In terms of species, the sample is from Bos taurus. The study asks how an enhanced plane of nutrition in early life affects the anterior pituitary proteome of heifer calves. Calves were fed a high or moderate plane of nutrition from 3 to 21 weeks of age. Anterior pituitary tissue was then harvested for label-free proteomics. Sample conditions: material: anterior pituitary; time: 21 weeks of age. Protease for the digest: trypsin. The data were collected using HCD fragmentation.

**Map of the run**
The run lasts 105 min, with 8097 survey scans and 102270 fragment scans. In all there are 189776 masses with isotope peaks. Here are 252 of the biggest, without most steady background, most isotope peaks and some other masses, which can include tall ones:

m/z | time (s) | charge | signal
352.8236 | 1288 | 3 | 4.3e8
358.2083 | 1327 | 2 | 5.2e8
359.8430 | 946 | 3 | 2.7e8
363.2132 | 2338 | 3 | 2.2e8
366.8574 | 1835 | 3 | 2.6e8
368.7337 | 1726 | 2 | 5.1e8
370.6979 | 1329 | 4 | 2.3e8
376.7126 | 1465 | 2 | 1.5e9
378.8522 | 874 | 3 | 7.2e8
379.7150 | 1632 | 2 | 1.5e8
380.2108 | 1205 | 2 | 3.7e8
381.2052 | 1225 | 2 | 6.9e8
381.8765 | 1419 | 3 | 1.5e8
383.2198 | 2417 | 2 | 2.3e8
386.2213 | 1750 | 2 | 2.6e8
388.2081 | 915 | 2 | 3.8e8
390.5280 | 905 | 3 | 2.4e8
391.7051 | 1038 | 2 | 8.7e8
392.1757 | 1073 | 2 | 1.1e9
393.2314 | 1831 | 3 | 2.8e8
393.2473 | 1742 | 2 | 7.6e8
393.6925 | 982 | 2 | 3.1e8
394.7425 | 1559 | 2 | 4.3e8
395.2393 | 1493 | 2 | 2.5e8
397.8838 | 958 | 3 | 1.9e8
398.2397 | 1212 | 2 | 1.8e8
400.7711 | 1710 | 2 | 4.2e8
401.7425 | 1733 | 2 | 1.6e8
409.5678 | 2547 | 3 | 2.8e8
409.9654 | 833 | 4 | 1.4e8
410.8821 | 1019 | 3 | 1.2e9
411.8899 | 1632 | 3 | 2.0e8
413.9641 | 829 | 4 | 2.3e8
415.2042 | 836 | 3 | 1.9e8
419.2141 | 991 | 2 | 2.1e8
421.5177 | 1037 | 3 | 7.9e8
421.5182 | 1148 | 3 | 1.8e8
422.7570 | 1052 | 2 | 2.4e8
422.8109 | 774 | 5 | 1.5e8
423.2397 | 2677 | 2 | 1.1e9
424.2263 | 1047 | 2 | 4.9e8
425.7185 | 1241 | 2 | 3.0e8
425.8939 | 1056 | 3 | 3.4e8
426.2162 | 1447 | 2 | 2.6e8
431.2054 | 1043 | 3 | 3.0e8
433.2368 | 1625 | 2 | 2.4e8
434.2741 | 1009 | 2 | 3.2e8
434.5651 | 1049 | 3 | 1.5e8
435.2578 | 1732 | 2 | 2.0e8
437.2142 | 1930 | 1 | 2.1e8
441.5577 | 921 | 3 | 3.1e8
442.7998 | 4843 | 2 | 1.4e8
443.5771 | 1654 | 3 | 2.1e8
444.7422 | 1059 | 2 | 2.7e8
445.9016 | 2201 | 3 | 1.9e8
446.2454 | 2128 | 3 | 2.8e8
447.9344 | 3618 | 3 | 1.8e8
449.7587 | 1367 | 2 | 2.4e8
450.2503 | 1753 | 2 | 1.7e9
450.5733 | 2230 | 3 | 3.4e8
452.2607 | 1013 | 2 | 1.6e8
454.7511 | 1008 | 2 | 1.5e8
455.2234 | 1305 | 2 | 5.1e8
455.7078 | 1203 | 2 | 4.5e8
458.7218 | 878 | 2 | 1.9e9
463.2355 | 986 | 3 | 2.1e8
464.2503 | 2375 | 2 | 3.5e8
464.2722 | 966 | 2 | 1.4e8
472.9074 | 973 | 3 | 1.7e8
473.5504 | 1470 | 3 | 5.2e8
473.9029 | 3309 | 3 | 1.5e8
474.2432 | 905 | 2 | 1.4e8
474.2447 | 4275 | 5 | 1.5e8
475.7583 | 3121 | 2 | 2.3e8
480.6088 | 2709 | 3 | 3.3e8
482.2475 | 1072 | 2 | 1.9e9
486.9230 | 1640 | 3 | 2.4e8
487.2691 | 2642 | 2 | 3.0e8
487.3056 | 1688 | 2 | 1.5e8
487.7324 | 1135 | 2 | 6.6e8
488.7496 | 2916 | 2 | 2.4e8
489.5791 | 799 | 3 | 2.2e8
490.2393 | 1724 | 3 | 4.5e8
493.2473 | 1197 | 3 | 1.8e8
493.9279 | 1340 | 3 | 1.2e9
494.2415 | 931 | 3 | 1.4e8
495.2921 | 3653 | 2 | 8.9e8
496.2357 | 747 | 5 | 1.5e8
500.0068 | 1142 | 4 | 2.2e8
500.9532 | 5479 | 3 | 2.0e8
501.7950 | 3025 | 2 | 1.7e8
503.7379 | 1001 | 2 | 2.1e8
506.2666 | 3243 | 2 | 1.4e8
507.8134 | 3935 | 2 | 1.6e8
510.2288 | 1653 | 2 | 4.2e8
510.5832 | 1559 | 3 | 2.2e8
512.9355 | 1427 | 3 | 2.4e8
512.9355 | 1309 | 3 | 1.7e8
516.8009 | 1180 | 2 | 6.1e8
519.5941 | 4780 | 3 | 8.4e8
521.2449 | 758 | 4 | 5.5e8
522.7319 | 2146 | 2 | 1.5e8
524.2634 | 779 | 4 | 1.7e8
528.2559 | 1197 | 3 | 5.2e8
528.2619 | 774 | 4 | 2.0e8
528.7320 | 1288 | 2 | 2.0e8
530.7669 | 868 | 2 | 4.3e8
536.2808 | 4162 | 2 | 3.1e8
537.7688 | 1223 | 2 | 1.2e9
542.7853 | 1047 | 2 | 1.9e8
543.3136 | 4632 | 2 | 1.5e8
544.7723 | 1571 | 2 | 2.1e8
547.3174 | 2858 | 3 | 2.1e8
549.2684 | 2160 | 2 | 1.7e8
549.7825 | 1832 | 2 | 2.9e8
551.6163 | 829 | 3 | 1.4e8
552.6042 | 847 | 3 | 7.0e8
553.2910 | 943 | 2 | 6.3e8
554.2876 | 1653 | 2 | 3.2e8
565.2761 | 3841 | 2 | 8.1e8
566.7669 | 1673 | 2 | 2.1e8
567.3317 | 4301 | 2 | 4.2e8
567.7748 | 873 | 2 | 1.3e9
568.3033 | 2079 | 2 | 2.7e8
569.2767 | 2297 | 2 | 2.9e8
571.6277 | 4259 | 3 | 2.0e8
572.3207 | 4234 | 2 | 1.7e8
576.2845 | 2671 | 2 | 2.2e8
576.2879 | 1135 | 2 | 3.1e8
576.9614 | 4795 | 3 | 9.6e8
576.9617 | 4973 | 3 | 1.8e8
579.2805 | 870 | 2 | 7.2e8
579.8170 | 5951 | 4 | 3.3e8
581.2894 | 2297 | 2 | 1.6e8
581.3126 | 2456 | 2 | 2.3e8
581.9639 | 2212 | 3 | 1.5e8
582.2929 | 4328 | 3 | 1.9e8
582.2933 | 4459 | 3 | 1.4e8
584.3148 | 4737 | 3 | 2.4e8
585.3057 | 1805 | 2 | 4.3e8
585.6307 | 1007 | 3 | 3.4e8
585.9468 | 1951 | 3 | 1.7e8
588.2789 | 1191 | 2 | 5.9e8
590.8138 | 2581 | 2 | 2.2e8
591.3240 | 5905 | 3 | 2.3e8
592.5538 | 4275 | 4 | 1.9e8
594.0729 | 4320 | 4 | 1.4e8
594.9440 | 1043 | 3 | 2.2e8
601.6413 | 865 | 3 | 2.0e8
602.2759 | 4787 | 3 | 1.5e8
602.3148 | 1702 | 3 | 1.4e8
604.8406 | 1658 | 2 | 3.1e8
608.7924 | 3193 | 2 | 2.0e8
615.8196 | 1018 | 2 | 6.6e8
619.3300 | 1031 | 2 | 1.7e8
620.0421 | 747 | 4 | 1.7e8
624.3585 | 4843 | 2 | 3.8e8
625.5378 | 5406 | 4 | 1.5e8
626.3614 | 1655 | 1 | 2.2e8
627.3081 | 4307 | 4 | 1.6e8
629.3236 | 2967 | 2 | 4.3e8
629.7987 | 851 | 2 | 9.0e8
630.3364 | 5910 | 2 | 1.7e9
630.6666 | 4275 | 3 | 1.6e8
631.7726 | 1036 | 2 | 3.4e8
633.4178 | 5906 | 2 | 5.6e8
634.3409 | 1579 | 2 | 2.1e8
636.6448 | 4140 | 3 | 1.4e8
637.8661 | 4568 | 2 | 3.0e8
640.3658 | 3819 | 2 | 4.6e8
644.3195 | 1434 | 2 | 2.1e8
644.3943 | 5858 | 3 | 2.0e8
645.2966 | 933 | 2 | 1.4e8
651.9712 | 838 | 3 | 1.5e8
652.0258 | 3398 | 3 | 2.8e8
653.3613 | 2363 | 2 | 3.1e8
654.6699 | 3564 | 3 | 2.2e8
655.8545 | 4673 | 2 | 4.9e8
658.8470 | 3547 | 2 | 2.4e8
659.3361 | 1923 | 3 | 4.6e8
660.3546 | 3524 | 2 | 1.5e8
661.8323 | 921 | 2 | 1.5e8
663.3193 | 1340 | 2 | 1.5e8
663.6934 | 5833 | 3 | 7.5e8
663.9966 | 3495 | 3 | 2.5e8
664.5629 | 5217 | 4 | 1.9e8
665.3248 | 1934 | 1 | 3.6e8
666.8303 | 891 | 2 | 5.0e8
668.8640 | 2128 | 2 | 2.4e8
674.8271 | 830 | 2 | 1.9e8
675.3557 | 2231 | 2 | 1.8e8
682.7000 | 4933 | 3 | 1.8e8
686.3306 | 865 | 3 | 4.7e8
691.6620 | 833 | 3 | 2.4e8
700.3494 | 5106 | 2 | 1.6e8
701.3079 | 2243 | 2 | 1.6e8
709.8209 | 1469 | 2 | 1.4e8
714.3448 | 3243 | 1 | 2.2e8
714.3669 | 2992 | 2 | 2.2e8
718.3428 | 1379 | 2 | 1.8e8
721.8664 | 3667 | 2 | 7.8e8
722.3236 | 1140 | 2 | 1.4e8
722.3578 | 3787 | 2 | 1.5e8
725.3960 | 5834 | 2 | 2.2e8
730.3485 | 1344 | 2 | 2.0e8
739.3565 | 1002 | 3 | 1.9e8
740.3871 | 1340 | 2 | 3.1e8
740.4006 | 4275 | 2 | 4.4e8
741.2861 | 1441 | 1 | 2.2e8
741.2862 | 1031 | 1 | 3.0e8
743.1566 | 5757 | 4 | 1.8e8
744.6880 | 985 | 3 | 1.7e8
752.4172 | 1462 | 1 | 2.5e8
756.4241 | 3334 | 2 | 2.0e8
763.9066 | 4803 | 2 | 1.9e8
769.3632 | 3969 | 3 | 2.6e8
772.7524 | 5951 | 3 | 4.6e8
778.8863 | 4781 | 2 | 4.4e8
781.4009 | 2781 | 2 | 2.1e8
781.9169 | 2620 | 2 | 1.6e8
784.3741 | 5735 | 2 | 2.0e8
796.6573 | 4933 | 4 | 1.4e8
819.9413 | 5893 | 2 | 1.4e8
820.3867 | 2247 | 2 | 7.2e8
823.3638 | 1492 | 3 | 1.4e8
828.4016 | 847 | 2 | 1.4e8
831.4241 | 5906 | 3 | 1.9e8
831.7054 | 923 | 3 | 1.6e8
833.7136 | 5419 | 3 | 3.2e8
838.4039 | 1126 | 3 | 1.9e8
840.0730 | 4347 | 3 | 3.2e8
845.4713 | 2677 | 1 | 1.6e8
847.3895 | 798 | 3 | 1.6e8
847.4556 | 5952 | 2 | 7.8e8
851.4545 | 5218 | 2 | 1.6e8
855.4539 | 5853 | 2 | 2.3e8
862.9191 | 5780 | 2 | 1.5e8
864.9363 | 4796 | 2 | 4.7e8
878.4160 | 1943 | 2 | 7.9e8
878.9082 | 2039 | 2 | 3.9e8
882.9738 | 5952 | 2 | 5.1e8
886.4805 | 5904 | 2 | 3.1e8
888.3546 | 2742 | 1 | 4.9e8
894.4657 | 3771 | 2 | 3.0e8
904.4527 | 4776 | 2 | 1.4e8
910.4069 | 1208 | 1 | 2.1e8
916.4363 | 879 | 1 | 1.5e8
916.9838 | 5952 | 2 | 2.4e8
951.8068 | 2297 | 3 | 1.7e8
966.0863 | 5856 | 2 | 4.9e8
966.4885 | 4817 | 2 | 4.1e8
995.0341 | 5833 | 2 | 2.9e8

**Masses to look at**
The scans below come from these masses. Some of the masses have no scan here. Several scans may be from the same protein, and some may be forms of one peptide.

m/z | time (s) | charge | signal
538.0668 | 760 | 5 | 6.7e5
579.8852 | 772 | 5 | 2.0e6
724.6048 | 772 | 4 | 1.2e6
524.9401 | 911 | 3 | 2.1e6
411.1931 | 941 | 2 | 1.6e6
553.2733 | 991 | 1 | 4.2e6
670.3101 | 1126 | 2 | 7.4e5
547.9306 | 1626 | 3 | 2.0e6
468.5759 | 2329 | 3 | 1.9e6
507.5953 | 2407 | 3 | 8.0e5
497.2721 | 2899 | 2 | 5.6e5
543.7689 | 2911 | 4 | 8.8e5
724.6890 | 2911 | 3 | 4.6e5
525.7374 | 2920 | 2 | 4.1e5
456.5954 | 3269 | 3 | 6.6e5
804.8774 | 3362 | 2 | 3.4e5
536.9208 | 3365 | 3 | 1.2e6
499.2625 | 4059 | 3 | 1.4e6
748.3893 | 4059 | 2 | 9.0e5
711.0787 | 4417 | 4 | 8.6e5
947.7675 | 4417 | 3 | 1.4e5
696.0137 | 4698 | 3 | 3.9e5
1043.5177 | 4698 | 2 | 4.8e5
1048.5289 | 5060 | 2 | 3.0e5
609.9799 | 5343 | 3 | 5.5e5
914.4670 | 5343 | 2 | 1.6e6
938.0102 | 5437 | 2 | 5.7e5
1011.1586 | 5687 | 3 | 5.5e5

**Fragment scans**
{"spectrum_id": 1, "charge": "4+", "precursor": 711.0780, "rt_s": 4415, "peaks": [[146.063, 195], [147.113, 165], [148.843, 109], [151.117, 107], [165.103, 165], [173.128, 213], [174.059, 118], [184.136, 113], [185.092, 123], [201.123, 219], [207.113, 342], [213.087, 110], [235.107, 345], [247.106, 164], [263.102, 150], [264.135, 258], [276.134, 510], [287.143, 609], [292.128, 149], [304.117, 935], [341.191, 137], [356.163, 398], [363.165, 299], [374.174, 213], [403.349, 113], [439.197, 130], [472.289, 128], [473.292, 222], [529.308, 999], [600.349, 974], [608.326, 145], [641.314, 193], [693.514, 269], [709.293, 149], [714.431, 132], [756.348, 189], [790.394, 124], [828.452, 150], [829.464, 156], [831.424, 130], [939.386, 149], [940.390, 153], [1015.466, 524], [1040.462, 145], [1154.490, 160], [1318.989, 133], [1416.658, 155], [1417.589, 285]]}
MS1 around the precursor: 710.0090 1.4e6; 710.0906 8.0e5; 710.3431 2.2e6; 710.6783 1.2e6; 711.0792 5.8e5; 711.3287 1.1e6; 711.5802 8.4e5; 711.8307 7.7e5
Ranked matches:
#1 [+42.0106]-MLSFQYPDVYRDETAVQDYHGHK (prob. 0.90)
Peaks accounted for: 147.113 is y1, 341.191 is y3, 641.314 is y5, 756.348 is y6, 1015.466 is y17++, 174.059 is b1, 287.143 is b2, 374.174 is b3, 356.163 is b3-H2O, 146.063 is a1, 363.165 is internal SFQ, 439.197 is internal FQY
Likely interfering peptide: EHINLGC[+57.0215]DVDFDIAGPSIR (3+), giving 472.289 is y4, 529.308 is y5, 600.349 is y6, 828.452 is y8

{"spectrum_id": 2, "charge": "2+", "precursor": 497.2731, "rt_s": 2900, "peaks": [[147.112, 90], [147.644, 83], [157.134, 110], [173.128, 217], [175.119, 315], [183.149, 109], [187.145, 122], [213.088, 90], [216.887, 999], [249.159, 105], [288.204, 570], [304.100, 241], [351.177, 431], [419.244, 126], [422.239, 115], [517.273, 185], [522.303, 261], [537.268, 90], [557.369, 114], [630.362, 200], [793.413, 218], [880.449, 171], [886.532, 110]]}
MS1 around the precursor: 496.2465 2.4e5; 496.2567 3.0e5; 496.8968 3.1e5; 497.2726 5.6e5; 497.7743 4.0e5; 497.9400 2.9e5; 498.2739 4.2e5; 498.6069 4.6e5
Ranked matches:
#1 LSYLNDLR (prob. 0.99)
Peaks accounted for: 175.119 is y1, 288.204 is y2, 517.273 is y4, 630.362 is y5, 793.413 is y6, 880.449 is y7, 173.128 is a2

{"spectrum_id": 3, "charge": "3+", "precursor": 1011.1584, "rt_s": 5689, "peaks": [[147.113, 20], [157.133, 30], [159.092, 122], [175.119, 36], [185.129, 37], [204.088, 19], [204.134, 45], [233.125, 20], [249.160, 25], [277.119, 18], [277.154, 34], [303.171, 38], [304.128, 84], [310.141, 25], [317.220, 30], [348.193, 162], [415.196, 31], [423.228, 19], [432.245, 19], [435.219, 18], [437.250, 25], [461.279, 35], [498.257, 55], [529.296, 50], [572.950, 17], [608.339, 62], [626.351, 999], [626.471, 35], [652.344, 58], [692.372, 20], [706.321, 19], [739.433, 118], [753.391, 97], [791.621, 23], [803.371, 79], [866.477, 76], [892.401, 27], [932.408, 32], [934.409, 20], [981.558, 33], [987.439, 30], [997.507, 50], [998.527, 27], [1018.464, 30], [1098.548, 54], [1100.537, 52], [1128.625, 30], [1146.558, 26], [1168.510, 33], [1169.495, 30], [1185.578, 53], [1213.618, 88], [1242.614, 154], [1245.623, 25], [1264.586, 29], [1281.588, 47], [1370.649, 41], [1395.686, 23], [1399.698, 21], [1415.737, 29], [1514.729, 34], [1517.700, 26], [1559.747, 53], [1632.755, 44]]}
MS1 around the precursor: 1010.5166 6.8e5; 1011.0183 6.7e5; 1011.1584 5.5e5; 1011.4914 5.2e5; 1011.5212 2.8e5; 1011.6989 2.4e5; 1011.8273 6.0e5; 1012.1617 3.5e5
Ranked matches:
#1 PYHGIGSSSTLLWDFQGSTMLTSQYVR (prob. 0.99)
Peaks accounted for: 175.119 is y1, 437.250 is y3, 652.344 is y5, 753.391 is y6, 866.477 is y7, 997.507 is y8, 1098.548 is y9, 1185.578 is y10, 1242.614 is y11, 1370.649 is y12, 1632.755 is y14, 987.439 is b10, 1100.537 is b11, 1213.618 is b12, 1399.698 is b13, 1514.729 is b14, 233.125 is a2, 415.196 is internal LWD, 159.092 is W immonium

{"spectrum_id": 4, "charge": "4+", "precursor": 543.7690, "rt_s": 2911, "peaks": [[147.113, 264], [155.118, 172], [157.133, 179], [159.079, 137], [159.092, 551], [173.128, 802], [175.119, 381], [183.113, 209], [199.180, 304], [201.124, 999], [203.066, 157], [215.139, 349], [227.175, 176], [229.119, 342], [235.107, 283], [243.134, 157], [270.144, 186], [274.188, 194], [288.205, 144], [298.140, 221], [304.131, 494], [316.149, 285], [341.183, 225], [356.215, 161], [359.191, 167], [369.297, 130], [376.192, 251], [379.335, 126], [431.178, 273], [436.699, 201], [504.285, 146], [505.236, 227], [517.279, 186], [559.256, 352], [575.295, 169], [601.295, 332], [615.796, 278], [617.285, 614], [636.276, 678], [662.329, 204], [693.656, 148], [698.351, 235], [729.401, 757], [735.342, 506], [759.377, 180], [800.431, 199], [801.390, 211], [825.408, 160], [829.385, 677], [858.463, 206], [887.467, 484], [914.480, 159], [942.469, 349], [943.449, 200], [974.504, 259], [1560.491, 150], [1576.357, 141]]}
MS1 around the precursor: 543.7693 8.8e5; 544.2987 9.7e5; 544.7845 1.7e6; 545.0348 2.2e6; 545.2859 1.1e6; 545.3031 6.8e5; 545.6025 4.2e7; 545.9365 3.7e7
Ranked matches:
#1 SLERDPMLLSGTHVMEGSGR (prob. 0.99)
Peaks accounted for: 175.119 is y1, 376.192 is y4, 505.236 is y5, 636.276 is y6, 735.342 is y7, 436.699 is y8++, 559.256 is y11++, 615.796 is y12++, 201.124 is b2, 601.295 is b5, 698.351 is b6, 829.385 is b7, 942.469 is b8, 183.113 is b2-H2O, 825.408 is b15-H2O++, 173.128 is a2, 801.390 is a7, 914.480 is a8, 359.191 is internal LSGT

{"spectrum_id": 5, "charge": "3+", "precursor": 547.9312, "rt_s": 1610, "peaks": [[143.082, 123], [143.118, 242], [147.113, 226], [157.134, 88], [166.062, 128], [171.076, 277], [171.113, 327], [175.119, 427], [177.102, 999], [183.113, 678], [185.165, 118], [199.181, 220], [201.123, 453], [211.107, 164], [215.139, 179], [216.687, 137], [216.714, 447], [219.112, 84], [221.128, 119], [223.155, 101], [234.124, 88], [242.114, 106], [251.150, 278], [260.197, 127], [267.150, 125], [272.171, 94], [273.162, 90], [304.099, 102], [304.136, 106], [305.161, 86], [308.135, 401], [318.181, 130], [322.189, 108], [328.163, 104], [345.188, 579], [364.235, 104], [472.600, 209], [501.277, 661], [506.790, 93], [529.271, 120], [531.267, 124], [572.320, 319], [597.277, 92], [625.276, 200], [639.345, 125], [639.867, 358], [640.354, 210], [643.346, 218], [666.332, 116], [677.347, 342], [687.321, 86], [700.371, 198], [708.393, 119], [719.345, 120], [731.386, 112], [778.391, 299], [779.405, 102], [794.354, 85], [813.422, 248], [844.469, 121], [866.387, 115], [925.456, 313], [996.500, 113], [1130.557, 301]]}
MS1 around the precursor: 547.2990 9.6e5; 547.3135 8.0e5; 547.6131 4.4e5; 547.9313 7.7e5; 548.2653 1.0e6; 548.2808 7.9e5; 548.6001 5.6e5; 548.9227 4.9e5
Ranked matches:
#1 GFP[+15.9949]GHP[+15.9949]GFP[+15.9949]GAAGVP[+15.9949]GR (prob. 0.70)
Peaks accounted for: 175.119 is y1, 345.188 is y3, 501.277 is y5, 572.320 is y6, 643.346 is y7, 700.371 is y8, 813.422 is y9, 1130.557 is y12, 719.345 is y15++, 625.276 is b6, 328.163 is y3-NH3, 304.136 is b6-H2O++, 177.102 is a2, 597.277 is a6, 242.114 is internal P[+15.9949]GA, 308.135 is internal P[+15.9949]GH

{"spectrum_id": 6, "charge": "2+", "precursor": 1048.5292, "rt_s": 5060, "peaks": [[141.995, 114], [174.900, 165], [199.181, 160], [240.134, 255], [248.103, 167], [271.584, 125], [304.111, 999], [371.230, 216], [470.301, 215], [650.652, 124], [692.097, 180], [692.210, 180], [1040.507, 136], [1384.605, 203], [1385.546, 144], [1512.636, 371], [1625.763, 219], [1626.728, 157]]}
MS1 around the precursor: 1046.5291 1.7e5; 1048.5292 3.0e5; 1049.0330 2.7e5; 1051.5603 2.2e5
Ranked matches:
#1 GTVIVLGAGDTAFDC[+57.0215]ATSALR at M+1 (prob. 0.60)
Peaks accounted for: 1384.605 is y13, 1625.763 is y16, 371.230 is b4, 470.301 is b5, 240.134 is b3-H2O

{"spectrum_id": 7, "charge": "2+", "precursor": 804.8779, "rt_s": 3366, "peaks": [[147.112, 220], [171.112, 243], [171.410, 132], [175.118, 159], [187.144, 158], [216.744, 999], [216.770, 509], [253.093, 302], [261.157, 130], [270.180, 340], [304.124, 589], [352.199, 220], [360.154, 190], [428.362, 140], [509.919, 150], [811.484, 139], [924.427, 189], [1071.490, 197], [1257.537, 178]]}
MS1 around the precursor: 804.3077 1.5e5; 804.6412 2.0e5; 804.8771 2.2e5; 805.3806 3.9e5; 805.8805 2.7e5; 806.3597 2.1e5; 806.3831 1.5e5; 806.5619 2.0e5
Ranked matches:
#1 TLHDAFC[+57.0215]VFEQNK (prob. 0.90)
Peaks accounted for: 147.112 is y1, 261.157 is y2, 924.427 is y7, 1071.490 is y8, 1257.537 is y10, 352.199 is b3, 187.144 is a2

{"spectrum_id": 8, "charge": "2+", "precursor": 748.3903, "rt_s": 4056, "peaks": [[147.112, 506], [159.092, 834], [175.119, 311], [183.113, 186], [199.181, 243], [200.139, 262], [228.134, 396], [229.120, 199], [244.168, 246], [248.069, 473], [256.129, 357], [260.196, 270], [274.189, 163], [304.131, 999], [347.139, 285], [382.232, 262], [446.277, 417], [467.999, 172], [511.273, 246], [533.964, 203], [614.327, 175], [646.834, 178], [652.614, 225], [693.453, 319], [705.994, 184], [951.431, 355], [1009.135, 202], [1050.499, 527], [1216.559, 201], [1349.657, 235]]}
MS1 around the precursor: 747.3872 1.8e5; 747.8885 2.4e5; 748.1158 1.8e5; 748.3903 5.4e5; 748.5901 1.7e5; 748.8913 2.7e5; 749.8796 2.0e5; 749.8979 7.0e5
Ranked matches:
#1 RMNYSDAIVWLK (prob. 0.90)
Peaks accounted for: 147.112 is y1, 260.196 is y2, 446.277 is y3, 951.431 is b8, 1050.499 is b9, 1349.657 is b11, 159.092 is W immonium

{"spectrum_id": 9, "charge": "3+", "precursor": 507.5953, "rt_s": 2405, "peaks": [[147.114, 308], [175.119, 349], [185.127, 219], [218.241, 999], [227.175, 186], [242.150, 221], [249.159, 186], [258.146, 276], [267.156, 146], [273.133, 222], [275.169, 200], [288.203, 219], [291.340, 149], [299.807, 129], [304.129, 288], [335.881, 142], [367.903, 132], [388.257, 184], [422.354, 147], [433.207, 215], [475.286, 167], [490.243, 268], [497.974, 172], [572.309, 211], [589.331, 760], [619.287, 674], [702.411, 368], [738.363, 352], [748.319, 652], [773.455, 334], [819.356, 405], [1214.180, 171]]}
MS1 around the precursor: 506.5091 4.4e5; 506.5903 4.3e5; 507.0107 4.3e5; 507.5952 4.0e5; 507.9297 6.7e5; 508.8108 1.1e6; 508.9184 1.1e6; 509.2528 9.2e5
Ranked matches:
#1 REFGEEALNSLQK (prob. 0.99)
Peaks accounted for: 147.114 is y1, 275.169 is y2, 388.257 is y3, 475.286 is y4, 589.331 is y5, 702.411 is y6, 773.455 is y7, 490.243 is b4, 619.287 is b5, 748.319 is b6, 819.356 is b7, 258.146 is y2-NH3, 572.309 is y5-NH3, 185.127 is internal AL, 242.150 is internal LQ

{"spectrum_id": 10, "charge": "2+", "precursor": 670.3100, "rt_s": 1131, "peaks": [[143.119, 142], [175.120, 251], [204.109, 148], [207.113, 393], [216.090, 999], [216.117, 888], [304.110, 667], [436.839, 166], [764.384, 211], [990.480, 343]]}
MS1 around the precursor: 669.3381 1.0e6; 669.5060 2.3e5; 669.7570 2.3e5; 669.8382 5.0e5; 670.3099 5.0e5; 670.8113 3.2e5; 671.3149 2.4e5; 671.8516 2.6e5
Ranked matches:
#1 AYDPETGSSSGIR (prob. 0.85)
Peaks accounted for: 175.120 is y1, 764.384 is y8, 990.480 is y10, 207.113 is a2

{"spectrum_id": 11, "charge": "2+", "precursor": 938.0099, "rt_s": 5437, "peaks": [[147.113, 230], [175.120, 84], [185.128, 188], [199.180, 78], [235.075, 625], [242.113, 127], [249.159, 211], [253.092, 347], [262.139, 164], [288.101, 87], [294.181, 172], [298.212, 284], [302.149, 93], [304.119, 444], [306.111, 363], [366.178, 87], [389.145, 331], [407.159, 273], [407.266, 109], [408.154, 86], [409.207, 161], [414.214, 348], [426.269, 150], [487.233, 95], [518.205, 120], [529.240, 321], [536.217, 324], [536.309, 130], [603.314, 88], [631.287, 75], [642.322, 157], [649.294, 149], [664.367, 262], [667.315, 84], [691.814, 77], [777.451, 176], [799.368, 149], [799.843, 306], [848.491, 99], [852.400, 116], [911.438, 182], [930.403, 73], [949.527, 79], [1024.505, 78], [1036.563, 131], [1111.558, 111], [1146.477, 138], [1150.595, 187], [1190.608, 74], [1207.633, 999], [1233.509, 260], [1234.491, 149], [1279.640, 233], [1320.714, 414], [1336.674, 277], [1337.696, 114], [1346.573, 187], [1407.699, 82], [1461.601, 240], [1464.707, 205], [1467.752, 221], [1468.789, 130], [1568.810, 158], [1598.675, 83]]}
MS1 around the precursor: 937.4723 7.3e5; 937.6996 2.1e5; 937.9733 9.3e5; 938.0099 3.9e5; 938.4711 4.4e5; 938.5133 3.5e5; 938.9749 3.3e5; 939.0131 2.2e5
Ranked matches:
#1 IALLGAGPASISC[+57.0215]ASFLAR (prob. 0.99)
Peaks accounted for: 175.120 is y1, 664.367 is y6, 911.438 is y8, 1024.505 is y9, 1111.558 is y10, 1279.640 is y12, 1336.674 is y13, 1407.699 is y14, 1464.707 is y15, 185.128 is b2, 298.212 is b3

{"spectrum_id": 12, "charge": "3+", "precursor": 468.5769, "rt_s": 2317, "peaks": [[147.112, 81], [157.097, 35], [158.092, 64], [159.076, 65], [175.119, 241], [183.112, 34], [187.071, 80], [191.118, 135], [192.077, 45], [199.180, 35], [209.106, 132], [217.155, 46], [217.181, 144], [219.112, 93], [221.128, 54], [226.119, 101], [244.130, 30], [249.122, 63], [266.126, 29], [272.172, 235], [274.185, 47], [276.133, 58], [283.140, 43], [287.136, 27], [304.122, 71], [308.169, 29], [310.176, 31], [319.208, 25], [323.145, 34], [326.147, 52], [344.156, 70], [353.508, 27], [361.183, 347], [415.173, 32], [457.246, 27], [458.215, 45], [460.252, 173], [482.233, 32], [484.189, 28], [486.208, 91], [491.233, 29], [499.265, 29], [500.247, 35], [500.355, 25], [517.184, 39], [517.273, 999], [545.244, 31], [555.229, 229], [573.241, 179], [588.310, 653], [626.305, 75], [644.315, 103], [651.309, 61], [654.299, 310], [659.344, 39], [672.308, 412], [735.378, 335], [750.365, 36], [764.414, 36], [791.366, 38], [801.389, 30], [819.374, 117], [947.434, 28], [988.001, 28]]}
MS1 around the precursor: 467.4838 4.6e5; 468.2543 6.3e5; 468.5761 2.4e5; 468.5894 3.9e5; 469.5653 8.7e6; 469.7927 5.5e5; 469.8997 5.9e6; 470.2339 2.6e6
Ranked matches: unassigned

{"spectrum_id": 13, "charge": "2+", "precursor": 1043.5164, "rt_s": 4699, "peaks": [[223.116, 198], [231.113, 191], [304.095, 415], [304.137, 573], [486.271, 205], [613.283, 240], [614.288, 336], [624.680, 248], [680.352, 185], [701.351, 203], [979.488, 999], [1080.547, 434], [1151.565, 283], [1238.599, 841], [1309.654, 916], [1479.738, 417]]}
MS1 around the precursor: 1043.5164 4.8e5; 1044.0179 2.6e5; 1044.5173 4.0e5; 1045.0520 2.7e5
Ranked matches:
#1 FTNPFGLASATPTTSSSMIR (prob. 0.90)
Peaks accounted for: 680.352 is y6, 979.488 is y9, 1080.547 is y10, 1151.565 is y11, 1238.599 is y12, 1309.654 is y13, 1479.738 is y15, 231.113 is b2-H2O, 486.271 is internal PFGLA

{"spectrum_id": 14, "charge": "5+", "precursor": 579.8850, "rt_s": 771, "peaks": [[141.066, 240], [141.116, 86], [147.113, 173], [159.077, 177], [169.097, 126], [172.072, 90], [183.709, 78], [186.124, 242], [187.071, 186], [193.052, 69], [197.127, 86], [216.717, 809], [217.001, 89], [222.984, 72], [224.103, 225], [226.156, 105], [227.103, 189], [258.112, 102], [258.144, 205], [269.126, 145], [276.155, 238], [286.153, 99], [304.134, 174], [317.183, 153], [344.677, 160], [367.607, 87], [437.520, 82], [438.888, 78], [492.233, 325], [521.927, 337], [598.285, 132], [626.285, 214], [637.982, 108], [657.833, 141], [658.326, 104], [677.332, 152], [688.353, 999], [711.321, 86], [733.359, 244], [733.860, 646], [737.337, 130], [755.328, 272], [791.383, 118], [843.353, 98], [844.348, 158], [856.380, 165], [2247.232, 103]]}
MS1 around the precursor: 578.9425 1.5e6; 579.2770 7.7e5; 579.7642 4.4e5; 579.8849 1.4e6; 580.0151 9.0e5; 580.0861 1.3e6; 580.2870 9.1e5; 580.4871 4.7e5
Ranked matches:
#1 ERPENETKPKEENPESQGKPVSEEK (prob. 0.90)
Peaks accounted for: 147.113 is y1, 276.155 is y2, 492.233 is y4, 688.353 is y6, 344.677 is y6++, 657.833 is y12++, 438.888 is y12+++, 637.982 is y17+++, 286.153 is b2, 626.285 is b5, 755.328 is b6, 856.380 is b7, 791.383 is b13++, 258.144 is y2-H2O, 269.126 is b2-NH3, 598.285 is internal PKEEN

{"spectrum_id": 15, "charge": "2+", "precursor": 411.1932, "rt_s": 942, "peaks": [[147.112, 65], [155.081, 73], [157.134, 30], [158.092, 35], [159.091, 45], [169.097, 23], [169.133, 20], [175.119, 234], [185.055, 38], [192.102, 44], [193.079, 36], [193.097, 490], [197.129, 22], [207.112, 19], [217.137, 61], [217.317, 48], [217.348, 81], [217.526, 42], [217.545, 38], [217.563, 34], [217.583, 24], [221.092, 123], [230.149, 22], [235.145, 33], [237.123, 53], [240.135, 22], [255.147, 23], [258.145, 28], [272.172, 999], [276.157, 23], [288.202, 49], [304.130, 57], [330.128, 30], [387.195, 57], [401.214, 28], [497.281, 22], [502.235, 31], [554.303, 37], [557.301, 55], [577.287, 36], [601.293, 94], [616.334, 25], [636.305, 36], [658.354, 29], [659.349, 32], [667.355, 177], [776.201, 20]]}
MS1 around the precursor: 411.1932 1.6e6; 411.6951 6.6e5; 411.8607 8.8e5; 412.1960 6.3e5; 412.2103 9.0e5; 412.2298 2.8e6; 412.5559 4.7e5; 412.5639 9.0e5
Ranked matches:
#1 GYVDDPR (prob. 0.99)
Peaks accounted for: 175.119 is y1, 272.172 is y2, 387.195 is y3, 601.293 is y5, 221.092 is b2, 158.092 is y1-NH3, 255.147 is y2-NH3, 193.097 is a2, 330.128 is internal VDD

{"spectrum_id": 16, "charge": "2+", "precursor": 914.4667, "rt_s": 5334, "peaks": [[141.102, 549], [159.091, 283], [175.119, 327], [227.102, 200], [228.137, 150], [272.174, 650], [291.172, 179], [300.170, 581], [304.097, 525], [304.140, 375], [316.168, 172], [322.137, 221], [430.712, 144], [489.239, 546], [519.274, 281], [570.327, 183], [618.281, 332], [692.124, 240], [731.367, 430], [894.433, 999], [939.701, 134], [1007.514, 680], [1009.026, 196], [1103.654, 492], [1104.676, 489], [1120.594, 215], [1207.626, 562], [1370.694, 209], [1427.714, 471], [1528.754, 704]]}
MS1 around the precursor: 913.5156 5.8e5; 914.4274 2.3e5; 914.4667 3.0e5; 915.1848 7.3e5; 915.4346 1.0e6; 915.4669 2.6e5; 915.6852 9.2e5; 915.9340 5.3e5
Ranked matches:
#1 LWTGYSLLYLEGQER (prob. 0.99)
Peaks accounted for: 175.119 is y1, 489.239 is y4, 618.281 is y5, 731.367 is y6, 894.433 is y7, 1007.514 is y8, 1120.594 is y9, 1207.626 is y10, 1370.694 is y11, 1427.714 is y12, 1528.754 is y13, 300.170 is b2, 272.174 is a2, 322.137 is internal TGY, 159.091 is W immonium

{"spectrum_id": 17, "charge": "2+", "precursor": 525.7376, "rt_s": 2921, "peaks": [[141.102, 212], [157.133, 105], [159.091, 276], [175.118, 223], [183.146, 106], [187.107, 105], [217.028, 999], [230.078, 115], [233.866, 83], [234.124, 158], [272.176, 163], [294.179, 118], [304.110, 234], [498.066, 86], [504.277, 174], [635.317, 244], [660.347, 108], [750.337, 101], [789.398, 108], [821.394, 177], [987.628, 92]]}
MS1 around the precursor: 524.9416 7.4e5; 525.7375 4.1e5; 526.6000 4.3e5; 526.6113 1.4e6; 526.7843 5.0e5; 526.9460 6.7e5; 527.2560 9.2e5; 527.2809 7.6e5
Ranked matches:
#1 NDWMELSR (prob. 0.99)
Peaks accounted for: 175.118 is y1, 504.277 is y4, 635.317 is y5, 821.394 is y6, 230.078 is b2, 159.091 is W immonium

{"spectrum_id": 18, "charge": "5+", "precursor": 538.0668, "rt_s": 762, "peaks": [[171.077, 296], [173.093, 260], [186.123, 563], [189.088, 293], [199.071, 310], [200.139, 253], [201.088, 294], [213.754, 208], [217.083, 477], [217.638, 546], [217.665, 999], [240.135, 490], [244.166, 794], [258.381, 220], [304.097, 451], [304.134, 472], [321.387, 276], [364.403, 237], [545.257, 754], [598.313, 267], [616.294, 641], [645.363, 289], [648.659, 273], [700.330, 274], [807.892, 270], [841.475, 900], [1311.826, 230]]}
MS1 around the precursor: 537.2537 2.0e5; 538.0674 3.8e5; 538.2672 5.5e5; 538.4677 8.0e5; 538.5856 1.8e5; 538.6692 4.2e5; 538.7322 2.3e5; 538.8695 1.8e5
Ranked matches:
#1 AKESEAESEEKPESEGKPVSEGKPK (prob. 0.90)
Peaks accounted for: 244.166 is y2, 645.363 is y6, 841.475 is y8, 200.139 is b2, 545.257 is b5, 616.294 is b6

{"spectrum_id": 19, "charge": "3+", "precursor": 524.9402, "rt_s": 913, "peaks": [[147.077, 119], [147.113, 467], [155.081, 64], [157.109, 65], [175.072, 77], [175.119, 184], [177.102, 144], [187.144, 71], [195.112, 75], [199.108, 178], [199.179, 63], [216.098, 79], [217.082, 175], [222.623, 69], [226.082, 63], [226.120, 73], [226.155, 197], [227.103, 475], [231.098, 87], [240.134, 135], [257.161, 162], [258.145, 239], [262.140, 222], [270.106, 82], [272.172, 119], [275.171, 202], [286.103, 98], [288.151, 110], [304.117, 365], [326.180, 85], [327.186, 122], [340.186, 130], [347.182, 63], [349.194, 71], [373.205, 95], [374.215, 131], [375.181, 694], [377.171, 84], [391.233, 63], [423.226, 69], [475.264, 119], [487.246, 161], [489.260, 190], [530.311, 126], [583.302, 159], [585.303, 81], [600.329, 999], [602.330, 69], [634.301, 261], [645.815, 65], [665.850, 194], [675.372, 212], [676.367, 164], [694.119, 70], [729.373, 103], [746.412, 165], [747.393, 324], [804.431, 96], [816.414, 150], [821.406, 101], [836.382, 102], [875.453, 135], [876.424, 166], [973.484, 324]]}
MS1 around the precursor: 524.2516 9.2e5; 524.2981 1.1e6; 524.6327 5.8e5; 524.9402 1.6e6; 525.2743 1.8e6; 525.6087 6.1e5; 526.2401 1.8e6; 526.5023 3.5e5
Ranked matches:
#1 RMSPKPELTEEQK (prob. 0.99)
Peaks accounted for: 147.113 is y1, 275.171 is y2, 634.301 is y5, 747.393 is y6, 876.424 is y7, 973.484 is y8, 487.246 is y8++, 288.151 is b2, 375.181 is b3, 600.329 is b5, 349.194 is b6++, 585.303 is b10++, 257.161 is y2-H2O, 258.145 is y2-NH3, 729.373 is y6-H2O, 583.302 is b5-NH3, 340.186 is b6-H2O++, 347.182 is a3, 199.108 is internal PE-CO, 226.155 is internal PK, 227.103 is internal PE, 231.098 is internal TE

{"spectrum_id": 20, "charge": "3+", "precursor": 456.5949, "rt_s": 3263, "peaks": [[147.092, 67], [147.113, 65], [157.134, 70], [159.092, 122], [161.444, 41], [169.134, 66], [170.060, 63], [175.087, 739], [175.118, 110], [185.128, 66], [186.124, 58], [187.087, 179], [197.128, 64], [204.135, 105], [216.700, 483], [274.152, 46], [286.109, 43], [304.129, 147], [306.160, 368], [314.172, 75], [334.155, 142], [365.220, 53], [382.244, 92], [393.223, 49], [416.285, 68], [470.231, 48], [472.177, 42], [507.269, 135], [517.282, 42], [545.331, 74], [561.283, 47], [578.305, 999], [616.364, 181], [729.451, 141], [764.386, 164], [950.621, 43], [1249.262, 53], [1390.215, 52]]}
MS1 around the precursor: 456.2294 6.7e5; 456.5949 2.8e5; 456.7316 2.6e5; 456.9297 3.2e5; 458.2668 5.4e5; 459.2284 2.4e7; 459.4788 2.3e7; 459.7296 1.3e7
Ranked matches:
#1 GKPVPC[+57.0215]IAELVGK (prob. 0.99)
Peaks accounted for: 147.113 is y1, 204.135 is y2, 416.285 is y4, 545.331 is y5, 616.364 is y6, 729.451 is y7, 186.124 is b2, 382.244 is b4, 365.220 is b4-NH3

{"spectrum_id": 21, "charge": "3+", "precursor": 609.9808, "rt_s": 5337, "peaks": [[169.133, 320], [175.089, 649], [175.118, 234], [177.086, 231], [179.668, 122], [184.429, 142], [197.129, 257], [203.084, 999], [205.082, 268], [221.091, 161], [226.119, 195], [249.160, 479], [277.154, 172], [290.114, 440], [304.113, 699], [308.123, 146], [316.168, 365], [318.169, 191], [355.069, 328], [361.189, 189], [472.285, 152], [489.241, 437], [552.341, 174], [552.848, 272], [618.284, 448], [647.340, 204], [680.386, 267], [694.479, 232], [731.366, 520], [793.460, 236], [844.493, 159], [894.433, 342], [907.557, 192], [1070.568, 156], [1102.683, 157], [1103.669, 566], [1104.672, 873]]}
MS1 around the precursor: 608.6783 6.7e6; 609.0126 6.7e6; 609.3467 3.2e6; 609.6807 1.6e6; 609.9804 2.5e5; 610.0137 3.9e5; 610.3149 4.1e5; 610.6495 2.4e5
The same neutral mass as scan 16, at another charge and at about the same time. The peaks in common include scan 16's y1, y4, y5, y6 and y7.
Ranked matches:
#1 LWTGYSLLYLEGQER (prob. 0.90)
Peaks accounted for: 175.118 is y1, 489.241 is y4, 618.284 is y5, 731.366 is y6, 894.433 is y7

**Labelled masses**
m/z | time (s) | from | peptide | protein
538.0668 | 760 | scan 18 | AKESEAESEEKPESEGKPVSEGKPK | TCEAL4
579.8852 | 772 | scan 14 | ERPENETKPKEENPESQGKPVSEEK | TCEAL4
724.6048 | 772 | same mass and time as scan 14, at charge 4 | ERPENETKPKEENPESQGKPVSEEK | TCEAL4
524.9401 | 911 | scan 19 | RMSPKPELTEEQK | CETN2
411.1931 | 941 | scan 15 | GYVDDPR | NUDT9
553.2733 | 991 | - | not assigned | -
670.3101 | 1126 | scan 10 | AYDPETGSSSGIR | DSC2
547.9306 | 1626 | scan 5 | GFP[+15.9949]GHP[+15.9949]GFP[+15.9949]GAAGVP[+15.9949]GR (uncertain) | COL4A4, if the peptide is right
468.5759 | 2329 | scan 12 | not assigned | -
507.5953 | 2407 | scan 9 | REFGEEALNSLQK | NUDT9
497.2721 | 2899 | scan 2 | LSYLNDLR | DSC2
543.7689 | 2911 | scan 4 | SLERDPMLLSGTHVMEGSGR | ATP2B4
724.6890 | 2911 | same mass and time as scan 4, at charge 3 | SLERDPMLLSGTHVMEGSGR | ATP2B4
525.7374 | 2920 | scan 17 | NDWMELSR | DPYD
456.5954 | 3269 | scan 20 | GKPVPC[+57.0215]IAELVGK | DPYD
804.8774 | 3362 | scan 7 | TLHDAFC[+57.0215]VFEQNK | AOC3 (or a close relative)
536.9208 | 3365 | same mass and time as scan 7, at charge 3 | TLHDAFC[+57.0215]VFEQNK | AOC3 (or a close relative)
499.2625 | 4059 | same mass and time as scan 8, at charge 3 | RMNYSDAIVWLK | NARS
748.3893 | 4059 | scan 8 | RMNYSDAIVWLK | NARS
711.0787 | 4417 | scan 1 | [+42.0106]-MLSFQYPDVYRDETAVQDYHGHK | PREP
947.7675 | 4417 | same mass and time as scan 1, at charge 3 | [+42.0106]-MLSFQYPDVYRDETAVQDYHGHK | PREP
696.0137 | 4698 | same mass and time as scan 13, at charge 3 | FTNPFGLASATPTTSSSMIR | DPYD
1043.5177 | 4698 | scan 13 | FTNPFGLASATPTTSSSMIR | DPYD
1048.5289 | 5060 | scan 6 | GTVIVLGAGDTAFDC[+57.0215]ATSALR at M+1 (uncertain) | DPYD, if the peptide is right
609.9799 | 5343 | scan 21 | LWTGYSLLYLEGQER | COL4A4
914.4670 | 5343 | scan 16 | LWTGYSLLYLEGQER | COL4A4
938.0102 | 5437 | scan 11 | IALLGAGPASISC[+57.0215]ASFLAR | DPYD
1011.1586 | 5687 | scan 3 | PYHGIGSSSTLLWDFQGSTMLTSQYVR | LMAN2

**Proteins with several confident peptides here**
- Scans 2 and 10: 2 peptides of Desmocollin-2 (DSC2, P33545). These scans cover residues 447-459 and 585-592 of its 863 residues.
- Scans 9 and 15: 2 peptides of Nudix hydrolase 9 (NUDT9, F6RY34). These scans cover residues 229-241 and 267-273 of its 350 residues.
- Scans 11, 13, 17 and 20: 4 peptides of Dihydropyrimidine dehydrogenase [NADP(+)] (DPYD, Q28007). These scans cover residues 190-208, 542-561, 648-655 and 862-874 of its 1025 residues. Scan 6 may belong here too.
- Scans 14 and 18: 2 peptides of Transcription elongation factor A protein-like 4 (TCEAL4, A0AAA9TRF8). These scans cover residues 160-209 of its 325 residues.